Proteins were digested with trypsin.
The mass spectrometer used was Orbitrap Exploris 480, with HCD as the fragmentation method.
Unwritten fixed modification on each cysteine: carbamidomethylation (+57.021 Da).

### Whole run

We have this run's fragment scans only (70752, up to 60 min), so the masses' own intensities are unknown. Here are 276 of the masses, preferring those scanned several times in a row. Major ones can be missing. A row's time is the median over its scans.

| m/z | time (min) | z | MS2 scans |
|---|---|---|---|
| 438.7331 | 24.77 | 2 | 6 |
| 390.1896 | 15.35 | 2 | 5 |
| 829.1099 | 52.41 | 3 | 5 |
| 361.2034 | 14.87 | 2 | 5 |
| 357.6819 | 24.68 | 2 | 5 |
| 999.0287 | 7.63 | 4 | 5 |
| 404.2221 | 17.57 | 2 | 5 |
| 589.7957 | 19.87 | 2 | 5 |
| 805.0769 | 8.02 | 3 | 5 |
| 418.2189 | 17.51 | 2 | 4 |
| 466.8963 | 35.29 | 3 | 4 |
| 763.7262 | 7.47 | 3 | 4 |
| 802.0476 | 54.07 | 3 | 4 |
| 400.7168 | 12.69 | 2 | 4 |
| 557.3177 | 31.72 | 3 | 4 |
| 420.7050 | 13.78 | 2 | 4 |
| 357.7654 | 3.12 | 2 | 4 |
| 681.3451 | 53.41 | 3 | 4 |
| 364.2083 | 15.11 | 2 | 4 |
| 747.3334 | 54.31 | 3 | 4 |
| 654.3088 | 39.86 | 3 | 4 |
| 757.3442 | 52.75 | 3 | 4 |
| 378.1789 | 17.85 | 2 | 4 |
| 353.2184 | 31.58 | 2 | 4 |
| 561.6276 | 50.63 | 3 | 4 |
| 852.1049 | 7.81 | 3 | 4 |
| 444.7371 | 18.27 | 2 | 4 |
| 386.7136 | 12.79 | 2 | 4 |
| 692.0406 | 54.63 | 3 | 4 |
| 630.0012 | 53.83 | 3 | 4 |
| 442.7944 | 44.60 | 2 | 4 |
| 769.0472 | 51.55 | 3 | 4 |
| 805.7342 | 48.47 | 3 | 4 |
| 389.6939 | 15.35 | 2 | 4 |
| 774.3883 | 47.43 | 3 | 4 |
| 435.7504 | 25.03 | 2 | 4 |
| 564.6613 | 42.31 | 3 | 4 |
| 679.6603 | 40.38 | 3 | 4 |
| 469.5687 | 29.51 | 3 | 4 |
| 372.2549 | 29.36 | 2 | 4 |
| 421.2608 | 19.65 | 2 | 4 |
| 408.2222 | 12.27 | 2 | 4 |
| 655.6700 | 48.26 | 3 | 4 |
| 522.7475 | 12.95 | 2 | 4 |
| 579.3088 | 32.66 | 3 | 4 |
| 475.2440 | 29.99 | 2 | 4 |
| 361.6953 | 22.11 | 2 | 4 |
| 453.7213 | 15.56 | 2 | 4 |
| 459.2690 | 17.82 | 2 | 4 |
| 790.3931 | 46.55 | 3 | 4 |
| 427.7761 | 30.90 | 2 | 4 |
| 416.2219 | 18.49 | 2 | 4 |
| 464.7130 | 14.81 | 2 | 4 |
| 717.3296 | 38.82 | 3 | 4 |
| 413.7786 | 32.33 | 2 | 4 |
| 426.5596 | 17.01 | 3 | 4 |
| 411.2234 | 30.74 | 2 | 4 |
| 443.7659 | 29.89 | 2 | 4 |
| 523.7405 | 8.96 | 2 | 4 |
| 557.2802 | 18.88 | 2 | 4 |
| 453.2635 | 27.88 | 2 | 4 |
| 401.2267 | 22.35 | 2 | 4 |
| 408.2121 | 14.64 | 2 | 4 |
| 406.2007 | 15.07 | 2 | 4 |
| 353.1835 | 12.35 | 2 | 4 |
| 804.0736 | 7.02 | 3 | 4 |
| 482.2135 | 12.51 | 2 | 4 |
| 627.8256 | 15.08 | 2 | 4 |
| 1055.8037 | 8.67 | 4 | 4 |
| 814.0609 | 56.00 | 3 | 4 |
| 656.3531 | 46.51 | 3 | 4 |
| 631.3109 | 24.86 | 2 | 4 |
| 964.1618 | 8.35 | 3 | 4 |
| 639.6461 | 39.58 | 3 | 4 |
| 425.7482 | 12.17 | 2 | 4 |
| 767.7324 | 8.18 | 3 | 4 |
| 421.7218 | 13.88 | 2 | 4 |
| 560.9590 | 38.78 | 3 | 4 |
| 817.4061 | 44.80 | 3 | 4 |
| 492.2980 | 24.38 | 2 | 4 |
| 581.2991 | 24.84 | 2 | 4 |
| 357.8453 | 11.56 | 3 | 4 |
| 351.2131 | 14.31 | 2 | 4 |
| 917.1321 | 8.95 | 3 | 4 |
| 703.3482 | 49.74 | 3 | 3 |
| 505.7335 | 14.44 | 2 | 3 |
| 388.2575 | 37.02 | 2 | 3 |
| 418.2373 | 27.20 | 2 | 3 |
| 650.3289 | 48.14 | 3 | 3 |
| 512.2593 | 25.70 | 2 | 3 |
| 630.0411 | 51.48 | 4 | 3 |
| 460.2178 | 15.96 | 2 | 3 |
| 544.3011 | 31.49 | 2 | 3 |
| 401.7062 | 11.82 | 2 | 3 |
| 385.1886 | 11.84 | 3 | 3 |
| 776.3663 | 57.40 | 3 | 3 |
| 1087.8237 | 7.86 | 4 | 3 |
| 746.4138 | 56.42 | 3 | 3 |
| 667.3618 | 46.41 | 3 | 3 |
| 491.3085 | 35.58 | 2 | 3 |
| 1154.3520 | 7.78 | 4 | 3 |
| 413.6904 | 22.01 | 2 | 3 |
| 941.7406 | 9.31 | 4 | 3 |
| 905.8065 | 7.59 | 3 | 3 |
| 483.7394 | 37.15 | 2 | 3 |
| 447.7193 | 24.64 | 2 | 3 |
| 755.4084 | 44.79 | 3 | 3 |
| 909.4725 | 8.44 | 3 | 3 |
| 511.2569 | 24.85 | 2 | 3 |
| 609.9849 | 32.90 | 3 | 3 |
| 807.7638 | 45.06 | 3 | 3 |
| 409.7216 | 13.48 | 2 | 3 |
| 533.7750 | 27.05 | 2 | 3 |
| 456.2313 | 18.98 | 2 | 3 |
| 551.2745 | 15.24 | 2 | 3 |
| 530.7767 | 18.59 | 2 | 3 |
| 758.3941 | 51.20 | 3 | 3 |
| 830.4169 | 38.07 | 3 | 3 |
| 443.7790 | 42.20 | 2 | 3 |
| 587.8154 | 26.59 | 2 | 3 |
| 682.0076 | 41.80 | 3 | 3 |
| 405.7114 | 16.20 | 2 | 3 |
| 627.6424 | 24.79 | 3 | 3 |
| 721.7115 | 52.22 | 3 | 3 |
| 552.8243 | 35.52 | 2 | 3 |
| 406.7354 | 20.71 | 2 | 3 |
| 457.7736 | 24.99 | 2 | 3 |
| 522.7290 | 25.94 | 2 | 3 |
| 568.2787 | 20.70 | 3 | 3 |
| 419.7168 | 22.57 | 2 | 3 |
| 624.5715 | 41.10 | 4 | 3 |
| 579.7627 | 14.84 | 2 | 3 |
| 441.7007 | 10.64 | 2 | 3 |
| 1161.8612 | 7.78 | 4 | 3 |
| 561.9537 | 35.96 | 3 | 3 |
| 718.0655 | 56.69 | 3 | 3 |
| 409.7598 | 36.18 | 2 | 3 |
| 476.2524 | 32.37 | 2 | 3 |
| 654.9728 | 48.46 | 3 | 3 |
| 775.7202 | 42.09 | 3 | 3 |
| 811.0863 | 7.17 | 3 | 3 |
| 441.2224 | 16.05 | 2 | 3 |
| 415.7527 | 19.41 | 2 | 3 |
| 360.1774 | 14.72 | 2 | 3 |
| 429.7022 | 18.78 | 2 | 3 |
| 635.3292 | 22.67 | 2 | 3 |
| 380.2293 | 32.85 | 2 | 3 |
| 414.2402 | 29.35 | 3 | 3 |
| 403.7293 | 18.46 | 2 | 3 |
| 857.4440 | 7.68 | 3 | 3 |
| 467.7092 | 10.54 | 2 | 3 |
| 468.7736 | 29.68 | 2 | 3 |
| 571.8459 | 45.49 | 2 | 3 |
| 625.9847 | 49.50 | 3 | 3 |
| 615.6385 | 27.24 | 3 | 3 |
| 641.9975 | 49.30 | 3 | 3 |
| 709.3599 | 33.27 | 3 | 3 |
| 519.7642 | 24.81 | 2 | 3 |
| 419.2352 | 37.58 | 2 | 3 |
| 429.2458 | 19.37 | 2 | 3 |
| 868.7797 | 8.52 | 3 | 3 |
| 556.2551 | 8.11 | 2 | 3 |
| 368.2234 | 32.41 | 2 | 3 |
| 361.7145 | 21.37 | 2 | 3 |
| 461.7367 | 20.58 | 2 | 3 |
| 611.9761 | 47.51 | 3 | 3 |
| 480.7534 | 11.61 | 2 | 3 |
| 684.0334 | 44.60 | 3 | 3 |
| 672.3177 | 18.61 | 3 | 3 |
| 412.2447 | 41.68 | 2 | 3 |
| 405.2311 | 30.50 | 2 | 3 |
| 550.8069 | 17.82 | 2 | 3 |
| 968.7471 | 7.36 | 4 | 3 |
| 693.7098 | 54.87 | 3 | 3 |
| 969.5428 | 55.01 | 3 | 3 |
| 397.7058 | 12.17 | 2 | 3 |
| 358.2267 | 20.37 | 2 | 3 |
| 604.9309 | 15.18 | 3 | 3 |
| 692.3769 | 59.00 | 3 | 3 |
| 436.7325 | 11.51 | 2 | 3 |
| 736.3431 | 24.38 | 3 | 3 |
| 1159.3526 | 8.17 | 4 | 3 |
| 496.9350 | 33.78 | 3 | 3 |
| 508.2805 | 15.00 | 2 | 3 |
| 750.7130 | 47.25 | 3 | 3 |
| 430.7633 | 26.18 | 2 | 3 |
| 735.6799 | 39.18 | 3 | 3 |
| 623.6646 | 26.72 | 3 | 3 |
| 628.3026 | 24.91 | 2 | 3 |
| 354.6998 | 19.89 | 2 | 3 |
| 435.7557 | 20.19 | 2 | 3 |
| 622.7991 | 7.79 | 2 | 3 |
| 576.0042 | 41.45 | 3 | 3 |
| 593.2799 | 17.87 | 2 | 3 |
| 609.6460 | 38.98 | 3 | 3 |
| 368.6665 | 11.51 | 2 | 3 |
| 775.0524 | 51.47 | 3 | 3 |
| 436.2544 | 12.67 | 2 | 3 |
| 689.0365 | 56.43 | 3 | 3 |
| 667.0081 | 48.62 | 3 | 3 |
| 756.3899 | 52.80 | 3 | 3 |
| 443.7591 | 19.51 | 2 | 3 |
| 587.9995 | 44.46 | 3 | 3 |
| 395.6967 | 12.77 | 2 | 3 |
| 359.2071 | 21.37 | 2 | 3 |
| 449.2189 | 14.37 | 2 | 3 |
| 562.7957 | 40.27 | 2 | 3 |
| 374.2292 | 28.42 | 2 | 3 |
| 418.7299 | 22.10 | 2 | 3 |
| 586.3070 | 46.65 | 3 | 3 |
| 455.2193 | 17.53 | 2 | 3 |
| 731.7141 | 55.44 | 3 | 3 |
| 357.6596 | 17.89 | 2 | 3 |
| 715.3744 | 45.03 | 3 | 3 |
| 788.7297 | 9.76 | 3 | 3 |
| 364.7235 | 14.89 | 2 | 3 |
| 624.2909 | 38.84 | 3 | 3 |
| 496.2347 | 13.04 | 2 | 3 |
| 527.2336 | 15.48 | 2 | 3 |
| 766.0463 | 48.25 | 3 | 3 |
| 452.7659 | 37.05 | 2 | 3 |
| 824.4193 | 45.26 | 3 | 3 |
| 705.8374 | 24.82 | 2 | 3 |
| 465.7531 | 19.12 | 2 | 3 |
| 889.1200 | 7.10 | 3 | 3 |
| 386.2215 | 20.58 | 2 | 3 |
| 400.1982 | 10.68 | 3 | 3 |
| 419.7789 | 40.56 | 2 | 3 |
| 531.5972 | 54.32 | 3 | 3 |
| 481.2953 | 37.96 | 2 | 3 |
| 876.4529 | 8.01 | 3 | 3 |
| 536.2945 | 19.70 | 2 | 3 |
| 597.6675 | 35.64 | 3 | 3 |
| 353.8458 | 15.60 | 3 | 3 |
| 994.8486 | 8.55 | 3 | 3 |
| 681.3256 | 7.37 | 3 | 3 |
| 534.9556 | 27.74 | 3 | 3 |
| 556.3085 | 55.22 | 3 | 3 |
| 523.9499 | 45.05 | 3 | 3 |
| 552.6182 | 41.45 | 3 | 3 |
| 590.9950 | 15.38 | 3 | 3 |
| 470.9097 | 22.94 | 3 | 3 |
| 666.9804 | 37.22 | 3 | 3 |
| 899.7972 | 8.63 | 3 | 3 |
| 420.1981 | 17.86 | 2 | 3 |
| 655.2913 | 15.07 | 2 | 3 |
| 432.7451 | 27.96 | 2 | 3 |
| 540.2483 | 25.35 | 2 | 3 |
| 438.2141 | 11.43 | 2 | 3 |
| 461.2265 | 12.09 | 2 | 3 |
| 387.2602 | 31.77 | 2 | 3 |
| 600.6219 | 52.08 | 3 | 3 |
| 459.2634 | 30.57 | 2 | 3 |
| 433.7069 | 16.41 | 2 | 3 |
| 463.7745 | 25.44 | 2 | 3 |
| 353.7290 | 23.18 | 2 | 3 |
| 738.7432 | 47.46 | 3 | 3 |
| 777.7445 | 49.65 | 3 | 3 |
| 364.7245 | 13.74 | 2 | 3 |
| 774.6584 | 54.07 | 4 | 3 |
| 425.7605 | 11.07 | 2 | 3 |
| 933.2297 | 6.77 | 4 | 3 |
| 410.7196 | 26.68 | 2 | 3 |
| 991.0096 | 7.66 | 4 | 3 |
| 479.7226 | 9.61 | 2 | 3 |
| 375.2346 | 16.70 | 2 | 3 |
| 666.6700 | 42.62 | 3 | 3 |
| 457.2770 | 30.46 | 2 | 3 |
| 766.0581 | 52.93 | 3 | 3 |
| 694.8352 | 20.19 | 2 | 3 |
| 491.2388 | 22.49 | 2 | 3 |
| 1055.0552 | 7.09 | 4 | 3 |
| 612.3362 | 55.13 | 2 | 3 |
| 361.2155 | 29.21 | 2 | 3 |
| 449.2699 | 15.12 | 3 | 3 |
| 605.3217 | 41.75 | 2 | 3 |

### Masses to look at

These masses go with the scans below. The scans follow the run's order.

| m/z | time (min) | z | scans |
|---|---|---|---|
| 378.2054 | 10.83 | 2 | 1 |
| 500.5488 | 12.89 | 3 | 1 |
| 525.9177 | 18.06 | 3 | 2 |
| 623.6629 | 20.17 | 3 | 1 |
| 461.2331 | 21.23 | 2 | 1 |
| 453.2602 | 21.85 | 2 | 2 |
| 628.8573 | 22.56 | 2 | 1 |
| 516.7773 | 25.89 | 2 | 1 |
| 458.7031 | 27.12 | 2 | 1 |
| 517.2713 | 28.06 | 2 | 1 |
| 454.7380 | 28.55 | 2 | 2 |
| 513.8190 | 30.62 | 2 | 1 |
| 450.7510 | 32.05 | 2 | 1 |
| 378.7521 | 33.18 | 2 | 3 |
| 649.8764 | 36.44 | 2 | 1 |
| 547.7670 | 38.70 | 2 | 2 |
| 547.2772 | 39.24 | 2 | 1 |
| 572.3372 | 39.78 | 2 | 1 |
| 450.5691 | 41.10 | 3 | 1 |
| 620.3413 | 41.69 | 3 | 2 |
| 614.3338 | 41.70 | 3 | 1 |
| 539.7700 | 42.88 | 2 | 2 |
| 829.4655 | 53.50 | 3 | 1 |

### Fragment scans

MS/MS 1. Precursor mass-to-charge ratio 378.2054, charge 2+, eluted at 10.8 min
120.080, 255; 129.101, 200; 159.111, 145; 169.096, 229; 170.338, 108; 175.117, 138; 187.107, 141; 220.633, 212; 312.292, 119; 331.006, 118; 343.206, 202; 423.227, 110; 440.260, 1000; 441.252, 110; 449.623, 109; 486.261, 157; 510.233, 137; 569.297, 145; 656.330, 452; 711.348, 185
Assigned peaks:
159.111 a_2
169.096 b_2-H2O
175.117 y_1
187.107 b_2
220.633 y_4++
343.206 y_3
423.227 y_4-NH3
440.260 y_4
569.297 y_5
656.330 y_6
Best hit: VSEPPAR
Assignment confidence: almost certain, 99%
Close rivals: -

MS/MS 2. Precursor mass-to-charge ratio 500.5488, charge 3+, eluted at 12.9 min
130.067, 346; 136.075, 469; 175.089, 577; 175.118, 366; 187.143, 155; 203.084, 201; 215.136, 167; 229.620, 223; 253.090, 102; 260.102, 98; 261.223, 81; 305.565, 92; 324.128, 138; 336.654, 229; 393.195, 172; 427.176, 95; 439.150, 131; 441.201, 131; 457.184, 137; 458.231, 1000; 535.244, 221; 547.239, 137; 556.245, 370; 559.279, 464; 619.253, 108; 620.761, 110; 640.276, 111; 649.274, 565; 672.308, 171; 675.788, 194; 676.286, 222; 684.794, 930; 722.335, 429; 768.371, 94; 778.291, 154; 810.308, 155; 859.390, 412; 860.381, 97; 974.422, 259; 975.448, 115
Assigned peaks:
136.075 imm Y
175.089 a_2
175.118 y_1
203.084 b_2
229.620 y_4++
253.090 int. HD
260.102 b_3
324.128 int. GEH
439.150 int. GEHD
441.201 y_4-NH3
458.231 y_4
547.239 y_9-H2O++
556.245 y_9++
559.279 y_5
620.761 y_10++
640.276 y_11-H2O++
649.274 y_11++
675.788 y_12-H2O++
676.286 y_12-NH3++
684.794 y_12++
722.335 y_6
778.291 b_7
859.390 y_7
974.422 y_8
Best hit: MAGEHDHYTPGER
Assignment confidence: almost certain, 99%
Close rivals: -

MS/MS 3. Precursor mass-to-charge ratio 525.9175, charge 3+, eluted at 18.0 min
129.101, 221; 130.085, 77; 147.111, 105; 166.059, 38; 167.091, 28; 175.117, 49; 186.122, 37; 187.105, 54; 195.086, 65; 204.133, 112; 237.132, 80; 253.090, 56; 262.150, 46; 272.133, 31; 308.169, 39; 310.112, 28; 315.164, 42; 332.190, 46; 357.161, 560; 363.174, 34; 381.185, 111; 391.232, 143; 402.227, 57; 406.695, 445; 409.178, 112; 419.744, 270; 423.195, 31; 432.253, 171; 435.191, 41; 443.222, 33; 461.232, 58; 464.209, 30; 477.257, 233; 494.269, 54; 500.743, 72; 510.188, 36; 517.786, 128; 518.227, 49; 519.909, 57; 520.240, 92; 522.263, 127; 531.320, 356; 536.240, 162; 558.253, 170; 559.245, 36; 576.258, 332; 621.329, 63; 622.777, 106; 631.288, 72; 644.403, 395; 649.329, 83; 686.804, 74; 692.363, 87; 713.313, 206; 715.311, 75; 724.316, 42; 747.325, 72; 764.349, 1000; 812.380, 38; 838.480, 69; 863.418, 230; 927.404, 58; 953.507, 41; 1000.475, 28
Assigned peaks:
129.101 y_1-H2O
130.085 y_1-NH3
147.111 y_1
186.122 y_2-H2O
187.105 y_2-NH3
204.133 y_2
237.132 int. VH
253.090 int. HD
272.133 b_2
315.164 y_3-NH3
332.190 y_3
357.161 y_6++
381.185 y_10+++
406.695 y_7++
435.191 b_3
443.222 y_4-H2O
461.232 y_4
464.209 y_8++
500.743 b_8++
510.188 int. HDEQ
518.227 b_4-H2O
519.909 prec-H2O+++
520.240 prec-NH3+++
536.240 b_4
558.253 b_9++
576.258 y_5
621.329 a_5
622.777 b_10++
649.329 b_5
686.804 b_11++
713.313 y_6
715.311 b_12++
747.325 b_6-NH3
764.349 b_6
812.380 y_7
863.418 b_7
927.404 y_8
1000.475 b_8
Best hit: RDYTLDVHDEQGK
Assignment confidence: almost certain, 99%
Close rivals: -

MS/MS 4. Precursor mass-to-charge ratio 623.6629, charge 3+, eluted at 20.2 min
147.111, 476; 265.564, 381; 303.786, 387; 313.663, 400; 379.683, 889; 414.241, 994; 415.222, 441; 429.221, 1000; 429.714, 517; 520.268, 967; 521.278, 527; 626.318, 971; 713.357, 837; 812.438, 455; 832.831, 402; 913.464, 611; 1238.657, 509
Assigned peaks:
313.663 y_6++
379.683 b_8++
414.241 y_4
429.221 b_9++
520.268 b_11-H2O++
626.318 y_6
713.357 y_7
913.464 y_9
Best hit: AQHGAHVGVVTVSPDAPAR
Assignment confidence: highly likely, 90%
Close rivals: -

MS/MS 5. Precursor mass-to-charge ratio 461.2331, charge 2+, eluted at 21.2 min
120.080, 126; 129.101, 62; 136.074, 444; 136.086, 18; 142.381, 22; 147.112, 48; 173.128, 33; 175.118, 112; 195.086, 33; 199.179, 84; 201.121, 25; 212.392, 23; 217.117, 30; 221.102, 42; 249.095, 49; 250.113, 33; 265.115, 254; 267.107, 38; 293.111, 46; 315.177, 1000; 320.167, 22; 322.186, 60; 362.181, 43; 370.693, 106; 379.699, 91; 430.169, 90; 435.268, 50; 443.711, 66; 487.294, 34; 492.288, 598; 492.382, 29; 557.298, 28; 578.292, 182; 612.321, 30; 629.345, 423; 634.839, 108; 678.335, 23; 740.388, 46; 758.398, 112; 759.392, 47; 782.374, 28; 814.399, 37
Assigned peaks:
120.080 imm F
136.074 imm Y
175.118 y_1
195.086 int. HG
249.095 int. EH-H2O
265.115 a_2
267.107 int. EH
293.111 b_2
315.177 y_5++
322.186 y_2
370.693 y_6-H2O++
379.699 y_6++
430.169 b_3
435.268 y_3
492.288 y_4
612.321 y_5-NH3
629.345 y_5
Best hit: YEHGLFR
Assignment confidence: almost certain, 99%
Close rivals: -

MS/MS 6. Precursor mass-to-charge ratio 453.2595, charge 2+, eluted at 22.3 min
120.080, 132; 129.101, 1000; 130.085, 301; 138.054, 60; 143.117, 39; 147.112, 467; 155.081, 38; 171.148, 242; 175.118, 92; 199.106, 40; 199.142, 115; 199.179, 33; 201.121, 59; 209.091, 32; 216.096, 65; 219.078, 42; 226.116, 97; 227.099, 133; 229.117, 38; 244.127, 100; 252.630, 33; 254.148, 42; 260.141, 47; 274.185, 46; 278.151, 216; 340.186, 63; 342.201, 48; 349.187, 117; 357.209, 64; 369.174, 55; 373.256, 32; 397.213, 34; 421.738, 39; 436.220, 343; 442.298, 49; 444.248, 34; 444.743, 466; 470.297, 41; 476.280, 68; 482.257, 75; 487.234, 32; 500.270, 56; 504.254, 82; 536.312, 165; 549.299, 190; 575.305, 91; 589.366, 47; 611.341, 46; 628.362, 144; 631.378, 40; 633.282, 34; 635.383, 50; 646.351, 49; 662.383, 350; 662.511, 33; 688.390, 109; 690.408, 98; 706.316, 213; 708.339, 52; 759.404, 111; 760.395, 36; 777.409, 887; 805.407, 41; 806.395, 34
Assigned peaks:
129.101 y_1-H2O
130.085 y_1-NH3
147.112 y_1
201.121 int. IS
226.116 b_2-H2O
227.099 b_2-NH3
229.117 int. DL
244.127 b_2
260.141 y_2-H2O
278.151 y_2
340.186 b_3-NH3
342.201 int. DLI
349.187 y_3
357.209 b_3
436.220 y_4
442.298 a_4
444.248 prec-H2O++
444.743 prec-NH3++
470.297 b_4
549.299 y_5
611.341 b_6-NH3
628.362 b_6
662.383 y_6
759.404 b_7
760.395 y_7-NH3
777.409 y_7
Best hit: KDLISAMK
Assignment confidence: almost certain, 99%
Close rivals: -

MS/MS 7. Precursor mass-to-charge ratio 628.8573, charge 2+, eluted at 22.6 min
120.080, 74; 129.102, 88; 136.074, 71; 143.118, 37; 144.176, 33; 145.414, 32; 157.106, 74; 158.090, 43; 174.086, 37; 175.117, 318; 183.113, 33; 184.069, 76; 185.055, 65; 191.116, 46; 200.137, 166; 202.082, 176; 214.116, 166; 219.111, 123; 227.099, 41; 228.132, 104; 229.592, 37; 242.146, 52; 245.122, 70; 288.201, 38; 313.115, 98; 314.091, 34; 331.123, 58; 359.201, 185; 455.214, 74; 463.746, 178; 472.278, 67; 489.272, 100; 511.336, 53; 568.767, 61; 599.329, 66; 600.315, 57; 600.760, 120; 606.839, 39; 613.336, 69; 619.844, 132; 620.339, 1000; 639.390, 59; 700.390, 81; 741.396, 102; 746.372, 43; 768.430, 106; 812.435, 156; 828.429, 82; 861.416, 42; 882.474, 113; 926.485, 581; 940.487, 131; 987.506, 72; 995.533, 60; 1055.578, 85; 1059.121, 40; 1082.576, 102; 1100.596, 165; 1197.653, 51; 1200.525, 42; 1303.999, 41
Assigned peaks:
157.106 y_1-H2O
158.090 y_1-NH3
175.117 y_1
245.122 y_2-NH3
489.272 y_4
511.336 b_4
600.315 y_5-H2O
619.844 prec-H2O++
620.339 prec-NH3++
639.390 b_5
746.372 y_6
768.430 b_6
882.474 b_7
987.506 y_8
1082.576 b_9
1100.596 y_9
Best hit: RLQIQENLSR
Assignment confidence: almost certain, 99%
Close rivals: -

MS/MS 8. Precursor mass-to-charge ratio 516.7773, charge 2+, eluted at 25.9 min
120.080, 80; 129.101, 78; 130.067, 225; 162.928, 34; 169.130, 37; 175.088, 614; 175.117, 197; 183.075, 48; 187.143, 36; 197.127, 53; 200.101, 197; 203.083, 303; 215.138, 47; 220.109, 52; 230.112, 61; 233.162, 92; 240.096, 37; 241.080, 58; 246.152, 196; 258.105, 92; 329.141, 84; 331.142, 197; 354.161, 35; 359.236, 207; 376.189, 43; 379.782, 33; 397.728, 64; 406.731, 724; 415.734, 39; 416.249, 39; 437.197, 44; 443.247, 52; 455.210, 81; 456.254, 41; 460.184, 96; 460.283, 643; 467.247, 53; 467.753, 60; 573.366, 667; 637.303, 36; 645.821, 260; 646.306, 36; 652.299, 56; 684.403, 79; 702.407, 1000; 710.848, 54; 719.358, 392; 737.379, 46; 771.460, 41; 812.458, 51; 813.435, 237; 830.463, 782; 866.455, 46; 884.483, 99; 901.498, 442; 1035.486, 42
Assigned peaks:
175.088 a_2
175.117 y_1
187.143 int. IT-CO
197.127 int. IT-H2O
200.101 int. AQ
203.083 b_2
215.138 int. IT
230.112 int. QE-CO
240.096 int. QE-H2O
246.152 y_2
258.105 int. QE
329.141 int. AQE
331.142 b_3
359.236 y_3
406.731 y_7-H2O++
415.734 y_7++
460.184 b_4
460.283 y_4
573.366 y_5
702.407 y_6
812.458 y_7-H2O
813.435 y_7-NH3
830.463 y_7
901.498 y_8
Best hit: MAQEITLAR
Assignment confidence: almost certain, 99%
Close rivals: -

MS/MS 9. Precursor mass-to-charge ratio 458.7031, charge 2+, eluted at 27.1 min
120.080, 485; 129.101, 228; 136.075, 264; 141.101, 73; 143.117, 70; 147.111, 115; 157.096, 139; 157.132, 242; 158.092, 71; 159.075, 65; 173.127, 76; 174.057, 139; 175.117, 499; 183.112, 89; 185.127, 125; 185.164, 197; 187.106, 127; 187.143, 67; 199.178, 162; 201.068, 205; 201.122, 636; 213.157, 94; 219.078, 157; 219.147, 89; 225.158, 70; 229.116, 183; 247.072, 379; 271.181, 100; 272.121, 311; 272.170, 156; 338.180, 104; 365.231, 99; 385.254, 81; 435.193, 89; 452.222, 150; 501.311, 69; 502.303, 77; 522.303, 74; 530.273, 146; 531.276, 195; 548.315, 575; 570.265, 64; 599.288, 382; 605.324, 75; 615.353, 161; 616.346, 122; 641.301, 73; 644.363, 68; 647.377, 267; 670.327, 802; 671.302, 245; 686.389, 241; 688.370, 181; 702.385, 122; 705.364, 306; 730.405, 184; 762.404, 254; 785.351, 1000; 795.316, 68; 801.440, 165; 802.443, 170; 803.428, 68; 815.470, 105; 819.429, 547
Assigned peaks:
120.080 imm F
136.075 imm Y
158.092 y_1-NH3
175.117 y_1
219.078 a_2
247.072 b_2
338.180 y_2
435.193 y_3-NH3
452.222 y_3
599.288 y_4
670.327 y_5
785.351 y_6
Best hit: MDAFNYR
Assignment confidence: almost certain, 99%
Close rivals: -

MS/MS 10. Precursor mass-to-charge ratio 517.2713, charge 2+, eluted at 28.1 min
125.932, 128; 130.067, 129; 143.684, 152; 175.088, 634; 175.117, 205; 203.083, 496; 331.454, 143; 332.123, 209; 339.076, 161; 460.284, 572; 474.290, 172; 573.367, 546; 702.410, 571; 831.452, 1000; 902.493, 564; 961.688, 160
Relative to scan 8, this peptide measures about 0.99 Da heavier. Recurring here: scan 8's b_2, y_1, y_4, y_5 and y_6. Moved by the same mass: that scan's b_3 to 332.123, y_7 to 831.452, y_8 to 902.493.
Assigned peaks:
175.088 a_2
175.117 y_1
203.083 b_2
332.123 b_3
460.284 y_4
573.367 y_5
702.410 y_6
831.452 y_7
902.493 y_8
Best hit: MAQ(+0.98)EITLAR
Assignment confidence: almost certain, 99%
Close rivals: -

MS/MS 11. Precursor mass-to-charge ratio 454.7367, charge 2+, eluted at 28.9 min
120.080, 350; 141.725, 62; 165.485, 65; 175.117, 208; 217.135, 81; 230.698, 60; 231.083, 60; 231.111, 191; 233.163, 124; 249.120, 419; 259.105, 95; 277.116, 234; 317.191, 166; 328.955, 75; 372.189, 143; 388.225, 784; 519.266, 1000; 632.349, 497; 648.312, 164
Assigned peaks:
120.080 imm F
175.117 y_1
249.120 a_2
259.105 b_2-H2O
277.116 b_2
317.191 y_3
372.189 b_3-H2O
388.225 y_4
519.266 y_5
632.349 y_6
Best hit: EFIMAAAR
Assignment confidence: almost certain, 99%
Close rivals: -

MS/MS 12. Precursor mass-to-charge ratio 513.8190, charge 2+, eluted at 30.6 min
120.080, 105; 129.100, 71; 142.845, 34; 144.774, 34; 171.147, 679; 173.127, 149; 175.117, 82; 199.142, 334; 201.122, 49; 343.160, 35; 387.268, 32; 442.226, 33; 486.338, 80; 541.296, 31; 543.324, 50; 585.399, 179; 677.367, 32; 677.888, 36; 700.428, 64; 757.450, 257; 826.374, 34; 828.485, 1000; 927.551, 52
Assigned peaks:
171.147 a_2
175.117 y_1
199.142 b_2
343.160 int. VAGD
387.268 y_3
442.226 b_5
486.338 y_4
541.296 b_6
585.399 y_5
700.428 y_6
757.450 y_7
828.485 y_8
927.551 y_9
Best hit: VVAGDVVVIR
Assignment confidence: almost certain, 99%
Close rivals: -

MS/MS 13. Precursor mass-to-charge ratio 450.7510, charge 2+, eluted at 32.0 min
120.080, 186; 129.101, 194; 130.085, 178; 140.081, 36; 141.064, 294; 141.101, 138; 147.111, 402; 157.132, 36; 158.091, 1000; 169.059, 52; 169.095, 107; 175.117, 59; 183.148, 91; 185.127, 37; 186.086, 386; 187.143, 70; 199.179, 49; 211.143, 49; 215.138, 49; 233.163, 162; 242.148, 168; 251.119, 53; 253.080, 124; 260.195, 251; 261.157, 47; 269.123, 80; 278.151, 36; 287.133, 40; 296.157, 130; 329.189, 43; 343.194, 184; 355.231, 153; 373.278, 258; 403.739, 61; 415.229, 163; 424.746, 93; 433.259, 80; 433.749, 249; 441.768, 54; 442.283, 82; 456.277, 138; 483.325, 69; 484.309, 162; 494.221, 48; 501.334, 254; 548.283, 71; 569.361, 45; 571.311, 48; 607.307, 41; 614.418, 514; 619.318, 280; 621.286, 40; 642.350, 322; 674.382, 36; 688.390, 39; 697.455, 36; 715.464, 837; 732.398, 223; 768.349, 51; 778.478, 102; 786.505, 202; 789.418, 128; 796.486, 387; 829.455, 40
Assigned peaks:
141.101 a_2
158.091 y_1-NH3
169.095 b_2
175.117 y_1
287.133 y_2-NH3
415.229 y_7++
548.283 y_4
619.318 y_5
732.398 y_6
829.455 y_7
Best hit: APLAMLER
Assignment confidence: almost certain, 98%
Close rivals: -

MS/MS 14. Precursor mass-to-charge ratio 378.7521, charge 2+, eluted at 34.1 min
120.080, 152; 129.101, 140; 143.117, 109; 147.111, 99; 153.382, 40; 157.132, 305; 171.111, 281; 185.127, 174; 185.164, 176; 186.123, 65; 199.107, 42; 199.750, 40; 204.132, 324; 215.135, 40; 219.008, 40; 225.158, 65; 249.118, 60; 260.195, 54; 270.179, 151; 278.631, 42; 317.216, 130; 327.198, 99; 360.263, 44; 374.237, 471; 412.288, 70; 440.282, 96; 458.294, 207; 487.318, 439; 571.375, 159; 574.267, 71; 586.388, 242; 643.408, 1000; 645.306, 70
Assigned peaks:
129.101 y_1-H2O
143.117 a_2
147.111 y_1
171.111 b_2
186.123 y_2-H2O
204.132 y_2
270.179 b_3
317.216 y_3
327.198 int. GVLG
374.237 y_4
412.288 a_5
440.282 b_5
487.318 y_5
586.388 y_6
643.408 y_7
Best hit: LGVLGLGK
Assignment confidence: almost certain, 99%
Close rivals: -

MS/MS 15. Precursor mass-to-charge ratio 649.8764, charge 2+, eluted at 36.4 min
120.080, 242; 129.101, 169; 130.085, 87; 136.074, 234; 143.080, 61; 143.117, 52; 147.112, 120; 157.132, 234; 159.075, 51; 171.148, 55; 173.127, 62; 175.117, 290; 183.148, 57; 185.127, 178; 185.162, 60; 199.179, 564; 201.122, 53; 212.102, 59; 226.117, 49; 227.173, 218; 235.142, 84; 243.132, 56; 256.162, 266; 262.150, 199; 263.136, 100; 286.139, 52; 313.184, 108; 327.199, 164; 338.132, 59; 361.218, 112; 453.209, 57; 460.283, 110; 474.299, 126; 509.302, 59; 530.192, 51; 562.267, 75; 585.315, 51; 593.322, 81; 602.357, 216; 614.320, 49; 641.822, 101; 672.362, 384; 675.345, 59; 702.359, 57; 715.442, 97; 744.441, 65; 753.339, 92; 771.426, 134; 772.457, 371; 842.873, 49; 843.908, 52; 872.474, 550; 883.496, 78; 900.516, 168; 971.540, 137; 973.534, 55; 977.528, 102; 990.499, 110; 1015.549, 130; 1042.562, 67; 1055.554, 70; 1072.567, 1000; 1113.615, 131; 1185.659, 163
Assigned peaks:
175.117 y_1
199.179 a_2
227.173 b_2
262.150 y_2
286.139 int. LGD
361.218 y_3
474.299 y_4
593.322 y_11++
602.357 y_5
715.442 y_6
772.457 y_7
883.496 y_8-NH3
900.516 y_8
1015.549 y_9
1055.554 y_10-NH3
1072.567 y_10
1185.659 y_11
Best hit: ILGDQGLQIVSR
Assignment confidence: almost certain, 99%
Close rivals: -

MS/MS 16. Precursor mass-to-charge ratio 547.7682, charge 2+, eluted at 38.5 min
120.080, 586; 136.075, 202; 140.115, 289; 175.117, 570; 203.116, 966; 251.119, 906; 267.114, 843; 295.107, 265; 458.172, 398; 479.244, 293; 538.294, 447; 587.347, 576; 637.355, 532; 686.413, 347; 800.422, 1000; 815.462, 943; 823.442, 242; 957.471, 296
Assigned peaks:
120.080 imm F
136.075 imm Y
175.117 y_1
267.114 a_2
295.107 b_2
458.172 b_3
538.294 y_4
637.355 y_5
800.422 y_6
Best hit: M(+15.99)FYVSLYR
Assignment confidence: almost certain, 98%
Close rivals: -

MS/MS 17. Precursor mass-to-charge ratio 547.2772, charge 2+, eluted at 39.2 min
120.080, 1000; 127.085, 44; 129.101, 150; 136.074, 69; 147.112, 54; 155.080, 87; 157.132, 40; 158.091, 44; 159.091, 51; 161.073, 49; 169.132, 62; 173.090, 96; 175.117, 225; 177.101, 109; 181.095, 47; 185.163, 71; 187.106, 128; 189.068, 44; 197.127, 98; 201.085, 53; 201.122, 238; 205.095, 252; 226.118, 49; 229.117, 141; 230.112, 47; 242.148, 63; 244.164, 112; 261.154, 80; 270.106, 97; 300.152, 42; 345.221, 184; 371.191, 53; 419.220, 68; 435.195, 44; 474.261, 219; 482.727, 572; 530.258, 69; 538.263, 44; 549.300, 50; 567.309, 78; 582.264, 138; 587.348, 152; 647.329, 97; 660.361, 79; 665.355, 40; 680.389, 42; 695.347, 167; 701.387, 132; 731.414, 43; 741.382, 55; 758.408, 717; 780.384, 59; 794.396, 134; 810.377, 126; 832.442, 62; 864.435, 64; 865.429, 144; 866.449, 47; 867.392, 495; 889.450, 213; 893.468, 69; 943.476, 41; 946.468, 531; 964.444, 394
Assigned peaks:
120.080 imm F
158.091 y_1-NH3
161.073 int. GM-CO
175.117 y_1
177.101 a_2
189.068 int. GM
205.095 b_2
300.152 int. LEG
345.221 y_3
371.191 y_7-NH3++
474.261 y_4
538.263 prec-H2O++
587.348 y_5
701.387 y_6
741.382 y_7-NH3
758.408 y_7
889.450 y_8
946.468 y_9
Best hit: FGMGNLEGLR
Assignment confidence: almost certain, 99%
Close rivals: -
Likely interfering peptide: MPGDLFMER/2 at m/z 548.25, with y_3 435.195, y_4 582.264, y_5 695.347, y_6 810.377, y_7 867.392, y_8 964.444

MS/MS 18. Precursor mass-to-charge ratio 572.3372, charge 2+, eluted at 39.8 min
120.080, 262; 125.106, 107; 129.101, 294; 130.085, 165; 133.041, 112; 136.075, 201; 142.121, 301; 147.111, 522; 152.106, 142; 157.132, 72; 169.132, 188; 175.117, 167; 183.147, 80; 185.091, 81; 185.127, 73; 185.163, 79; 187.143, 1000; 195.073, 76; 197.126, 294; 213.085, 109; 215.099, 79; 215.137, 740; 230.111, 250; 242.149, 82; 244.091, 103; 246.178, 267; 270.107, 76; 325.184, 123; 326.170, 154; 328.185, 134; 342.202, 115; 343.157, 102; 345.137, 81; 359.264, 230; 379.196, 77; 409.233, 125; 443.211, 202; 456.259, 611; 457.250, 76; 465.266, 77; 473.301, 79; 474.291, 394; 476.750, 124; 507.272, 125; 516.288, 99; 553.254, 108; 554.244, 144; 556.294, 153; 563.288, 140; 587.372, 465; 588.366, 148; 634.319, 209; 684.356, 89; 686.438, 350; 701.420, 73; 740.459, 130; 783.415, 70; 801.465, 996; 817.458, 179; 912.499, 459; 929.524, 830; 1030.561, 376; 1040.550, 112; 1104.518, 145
Assigned peaks:
129.101 y_1-H2O
130.085 y_1-NH3
147.111 y_1
187.143 a_2
197.126 b_2-H2O
215.099 int. DV
215.137 b_2
230.111 int. TQ
244.091 int. QD
246.178 y_2
325.184 b_3-H2O
326.170 b_3-NH3
328.185 int. DVL
342.202 int. LDI
343.157 int. QDV
345.137 int. TQD
359.264 y_3
443.211 int. DVLD
456.259 y_8-H2O++
465.266 y_8++
474.291 y_4
507.272 y_9-NH3++
587.372 y_5
686.438 y_6
801.465 y_7
912.499 y_8-NH3
929.524 y_8
1030.561 y_9
Best hit: LTQDVLDIVK
Assignment confidence: almost certain, 99%
Close rivals: -

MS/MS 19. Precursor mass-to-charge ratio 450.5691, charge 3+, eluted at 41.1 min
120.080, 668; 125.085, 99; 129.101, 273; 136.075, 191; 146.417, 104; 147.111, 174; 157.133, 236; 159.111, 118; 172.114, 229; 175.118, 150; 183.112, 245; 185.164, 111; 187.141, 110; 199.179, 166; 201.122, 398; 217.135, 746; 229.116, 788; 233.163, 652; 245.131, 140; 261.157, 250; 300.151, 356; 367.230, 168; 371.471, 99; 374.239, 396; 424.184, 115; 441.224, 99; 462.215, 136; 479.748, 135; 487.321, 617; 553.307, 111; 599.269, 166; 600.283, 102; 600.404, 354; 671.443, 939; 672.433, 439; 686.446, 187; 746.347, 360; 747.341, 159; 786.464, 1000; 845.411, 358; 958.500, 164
Assigned peaks:
120.080 imm F
129.101 y_1-H2O
147.111 y_1
217.135 a_2
245.131 b_2
374.239 int. IFI
441.224 int. VFHG
462.215 y_4
479.748 y_8++
599.269 y_5
746.347 y_6
845.411 y_7
958.500 y_8
Best hit: MIFIVFHGEEK
Assignment confidence: almost certain, 99%
Close rivals: -

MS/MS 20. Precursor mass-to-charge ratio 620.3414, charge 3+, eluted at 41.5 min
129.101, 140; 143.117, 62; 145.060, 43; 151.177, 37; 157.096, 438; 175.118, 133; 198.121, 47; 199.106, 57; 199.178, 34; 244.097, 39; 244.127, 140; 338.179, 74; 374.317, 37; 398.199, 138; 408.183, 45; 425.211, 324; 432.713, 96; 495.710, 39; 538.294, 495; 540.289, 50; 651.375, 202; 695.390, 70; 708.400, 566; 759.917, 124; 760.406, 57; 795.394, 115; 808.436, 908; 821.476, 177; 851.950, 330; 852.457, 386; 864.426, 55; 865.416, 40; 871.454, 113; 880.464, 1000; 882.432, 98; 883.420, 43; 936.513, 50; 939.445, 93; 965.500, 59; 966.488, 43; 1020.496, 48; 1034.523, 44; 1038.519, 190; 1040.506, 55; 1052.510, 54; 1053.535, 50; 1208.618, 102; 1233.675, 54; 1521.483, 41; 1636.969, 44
Assigned peaks:
129.101 a_2
145.060 int. GS
157.096 b_2
175.118 y_1
244.127 b_3
338.179 y_2
408.183 y_3-NH3
425.211 y_3
538.294 y_4
651.375 y_5
695.390 y_12++
708.400 y_6
759.917 y_13++
808.436 y_14++
821.476 y_7
851.950 y_15++
852.457 y_15++ 13C
871.454 y_16-H2O++
880.464 y_16++
936.513 y_8
1020.496 b_10-H2O
1038.519 b_10
1208.618 b_12
1233.675 y_11
Best hit: VGSPERPLSDLGLISYR
Assignment confidence: almost certain, 99%
Close rivals: -

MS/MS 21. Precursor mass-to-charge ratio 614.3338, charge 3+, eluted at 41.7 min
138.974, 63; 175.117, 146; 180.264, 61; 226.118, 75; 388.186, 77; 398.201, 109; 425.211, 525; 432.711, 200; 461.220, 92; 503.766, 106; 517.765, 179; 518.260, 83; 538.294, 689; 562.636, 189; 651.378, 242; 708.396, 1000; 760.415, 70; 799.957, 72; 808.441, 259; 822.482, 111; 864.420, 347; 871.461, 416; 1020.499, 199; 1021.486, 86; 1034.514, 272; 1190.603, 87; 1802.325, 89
Compared with scan 20, this peptide measures about 18.02 Da lighter. Recurring here: that scan's y_1, y_3, y_4, y_5, y_6 and y_14++. Shifted by that mass, divided by the ion's charge: that scan's b_10 to 1020.499, b_12 to 1190.603, y_16++ to 871.461.
Assigned peaks:
175.117 y_1
226.118 b_3
425.211 y_3
503.766 y_9-NH3++
538.294 y_4
651.378 y_5
708.396 y_6
808.441 y_14++
871.461 y_16++
1020.499 b_10
1190.603 b_12
Best hit: VGS(-18.01)PERPLSDLGLISYR
Assignment confidence: more likely than not, 80%
Close rivals: -

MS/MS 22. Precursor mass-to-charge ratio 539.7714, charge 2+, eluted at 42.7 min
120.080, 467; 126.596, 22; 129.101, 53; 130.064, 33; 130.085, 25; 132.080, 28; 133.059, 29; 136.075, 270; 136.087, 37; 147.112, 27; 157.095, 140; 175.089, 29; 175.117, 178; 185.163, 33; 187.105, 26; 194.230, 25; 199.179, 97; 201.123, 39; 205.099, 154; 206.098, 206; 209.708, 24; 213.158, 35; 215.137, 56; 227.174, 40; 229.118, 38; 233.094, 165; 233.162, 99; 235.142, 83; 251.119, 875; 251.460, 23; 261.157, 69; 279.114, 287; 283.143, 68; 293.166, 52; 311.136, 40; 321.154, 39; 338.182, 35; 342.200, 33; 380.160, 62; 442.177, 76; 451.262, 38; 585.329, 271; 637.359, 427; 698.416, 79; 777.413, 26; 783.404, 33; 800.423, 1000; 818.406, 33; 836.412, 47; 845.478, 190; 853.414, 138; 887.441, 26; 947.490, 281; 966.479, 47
Relative to scan 16, the neutral mass is about 15.99 Da lighter. The peaks in common include scan 16's y_1, y_5 and y_6. Shifted by that mass: scan 16's b_2 to 279.114, b_3 to 442.177.
Assigned peaks:
120.080 imm F
136.075 imm Y
175.117 y_1
187.105 int. VS
201.123 int. SL
251.119 a_2
279.114 b_2
283.143 int. FY-CO
311.136 int. FY
321.154 y_2-NH3
338.182 y_2
442.177 b_3
451.262 y_3
637.359 y_5
783.404 y_6-NH3
800.423 y_6
947.490 y_7
Best hit: MFYVSLYR
Assignment confidence: almost certain, 99%
Close rivals: -

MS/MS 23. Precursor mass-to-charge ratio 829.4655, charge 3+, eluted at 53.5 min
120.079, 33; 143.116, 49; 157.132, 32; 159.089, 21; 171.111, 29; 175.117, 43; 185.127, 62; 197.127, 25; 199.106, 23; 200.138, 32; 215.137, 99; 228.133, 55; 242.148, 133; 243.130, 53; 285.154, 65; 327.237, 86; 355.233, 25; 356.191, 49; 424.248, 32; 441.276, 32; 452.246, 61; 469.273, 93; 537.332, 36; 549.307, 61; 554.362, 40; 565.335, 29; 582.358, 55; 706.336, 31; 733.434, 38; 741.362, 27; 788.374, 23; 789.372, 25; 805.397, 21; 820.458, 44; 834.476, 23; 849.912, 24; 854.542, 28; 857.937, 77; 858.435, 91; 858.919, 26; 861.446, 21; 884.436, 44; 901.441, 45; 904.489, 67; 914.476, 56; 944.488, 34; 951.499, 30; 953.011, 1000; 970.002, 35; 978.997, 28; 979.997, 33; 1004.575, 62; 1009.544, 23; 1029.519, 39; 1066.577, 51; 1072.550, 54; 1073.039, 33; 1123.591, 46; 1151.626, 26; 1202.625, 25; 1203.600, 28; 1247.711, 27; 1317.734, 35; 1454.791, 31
Assigned peaks:
120.079 imm F
143.116 int. GI-CO
157.132 a_2
171.111 int. GI
175.117 y_1
185.127 b_2
197.127 int. LT-H2O
200.138 int. IN-CO
215.137 int. LT
228.133 int. IN
242.148 b_3
243.130 int. EI
285.154 int. GIN
327.237 a_4
355.233 b_4
356.191 int. AGIN
441.276 a_5
452.246 b_5-NH3
469.273 b_5
549.307 y_5
554.362 a_6
565.335 b_6-NH3
582.358 b_6
733.434 y_7
834.476 y_8
904.489 y_17++
944.488 y_18-NH3++
953.011 y_18++
1004.575 y_10
1009.544 y_19++
1066.577 y_20++
1151.626 y_22++
1317.734 y_13
1454.791 y_14
Best hit: IAGINIPPQQHAEIGLTAIFGIGR
Assignment confidence: almost certain, 99%
Close rivals: -

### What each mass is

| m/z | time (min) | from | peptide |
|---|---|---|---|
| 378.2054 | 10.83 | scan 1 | VSEPPAR |
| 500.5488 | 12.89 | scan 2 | MAGEHDHYTPGER |
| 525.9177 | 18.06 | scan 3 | RDYTLDVHDEQGK |
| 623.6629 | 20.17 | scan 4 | AQHGAHVGVVTVSPDAPAR |
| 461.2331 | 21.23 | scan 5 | YEHGLFR |
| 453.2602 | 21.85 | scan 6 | KDLISAMK |
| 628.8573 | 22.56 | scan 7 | RLQIQENLSR |
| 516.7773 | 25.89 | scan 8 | MAQEITLAR |
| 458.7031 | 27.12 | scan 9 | MDAFNYR |
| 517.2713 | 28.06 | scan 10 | MAQ(+0.98)EITLAR |
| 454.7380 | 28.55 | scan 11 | EFIMAAAR |
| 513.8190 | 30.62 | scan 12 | VVAGDVVVIR |
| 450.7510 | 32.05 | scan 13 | APLAMLER |
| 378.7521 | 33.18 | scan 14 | LGVLGLGK |
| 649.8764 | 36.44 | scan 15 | ILGDQGLQIVSR |
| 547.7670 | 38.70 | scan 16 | M(+15.99)FYVSLYR |
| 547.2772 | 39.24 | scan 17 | FGMGNLEGLR |
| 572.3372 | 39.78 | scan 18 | LTQDVLDIVK |
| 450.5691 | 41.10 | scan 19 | MIFIVFHGEEK |
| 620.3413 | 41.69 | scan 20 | VGSPERPLSDLGLISYR |
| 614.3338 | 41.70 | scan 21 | VGS(-18.01)PERPLSDLGLISYR (uncertain) |
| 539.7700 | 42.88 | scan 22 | MFYVSLYR |
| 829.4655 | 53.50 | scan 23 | IAGINIPPQQHAEIGLTAIFGIGR |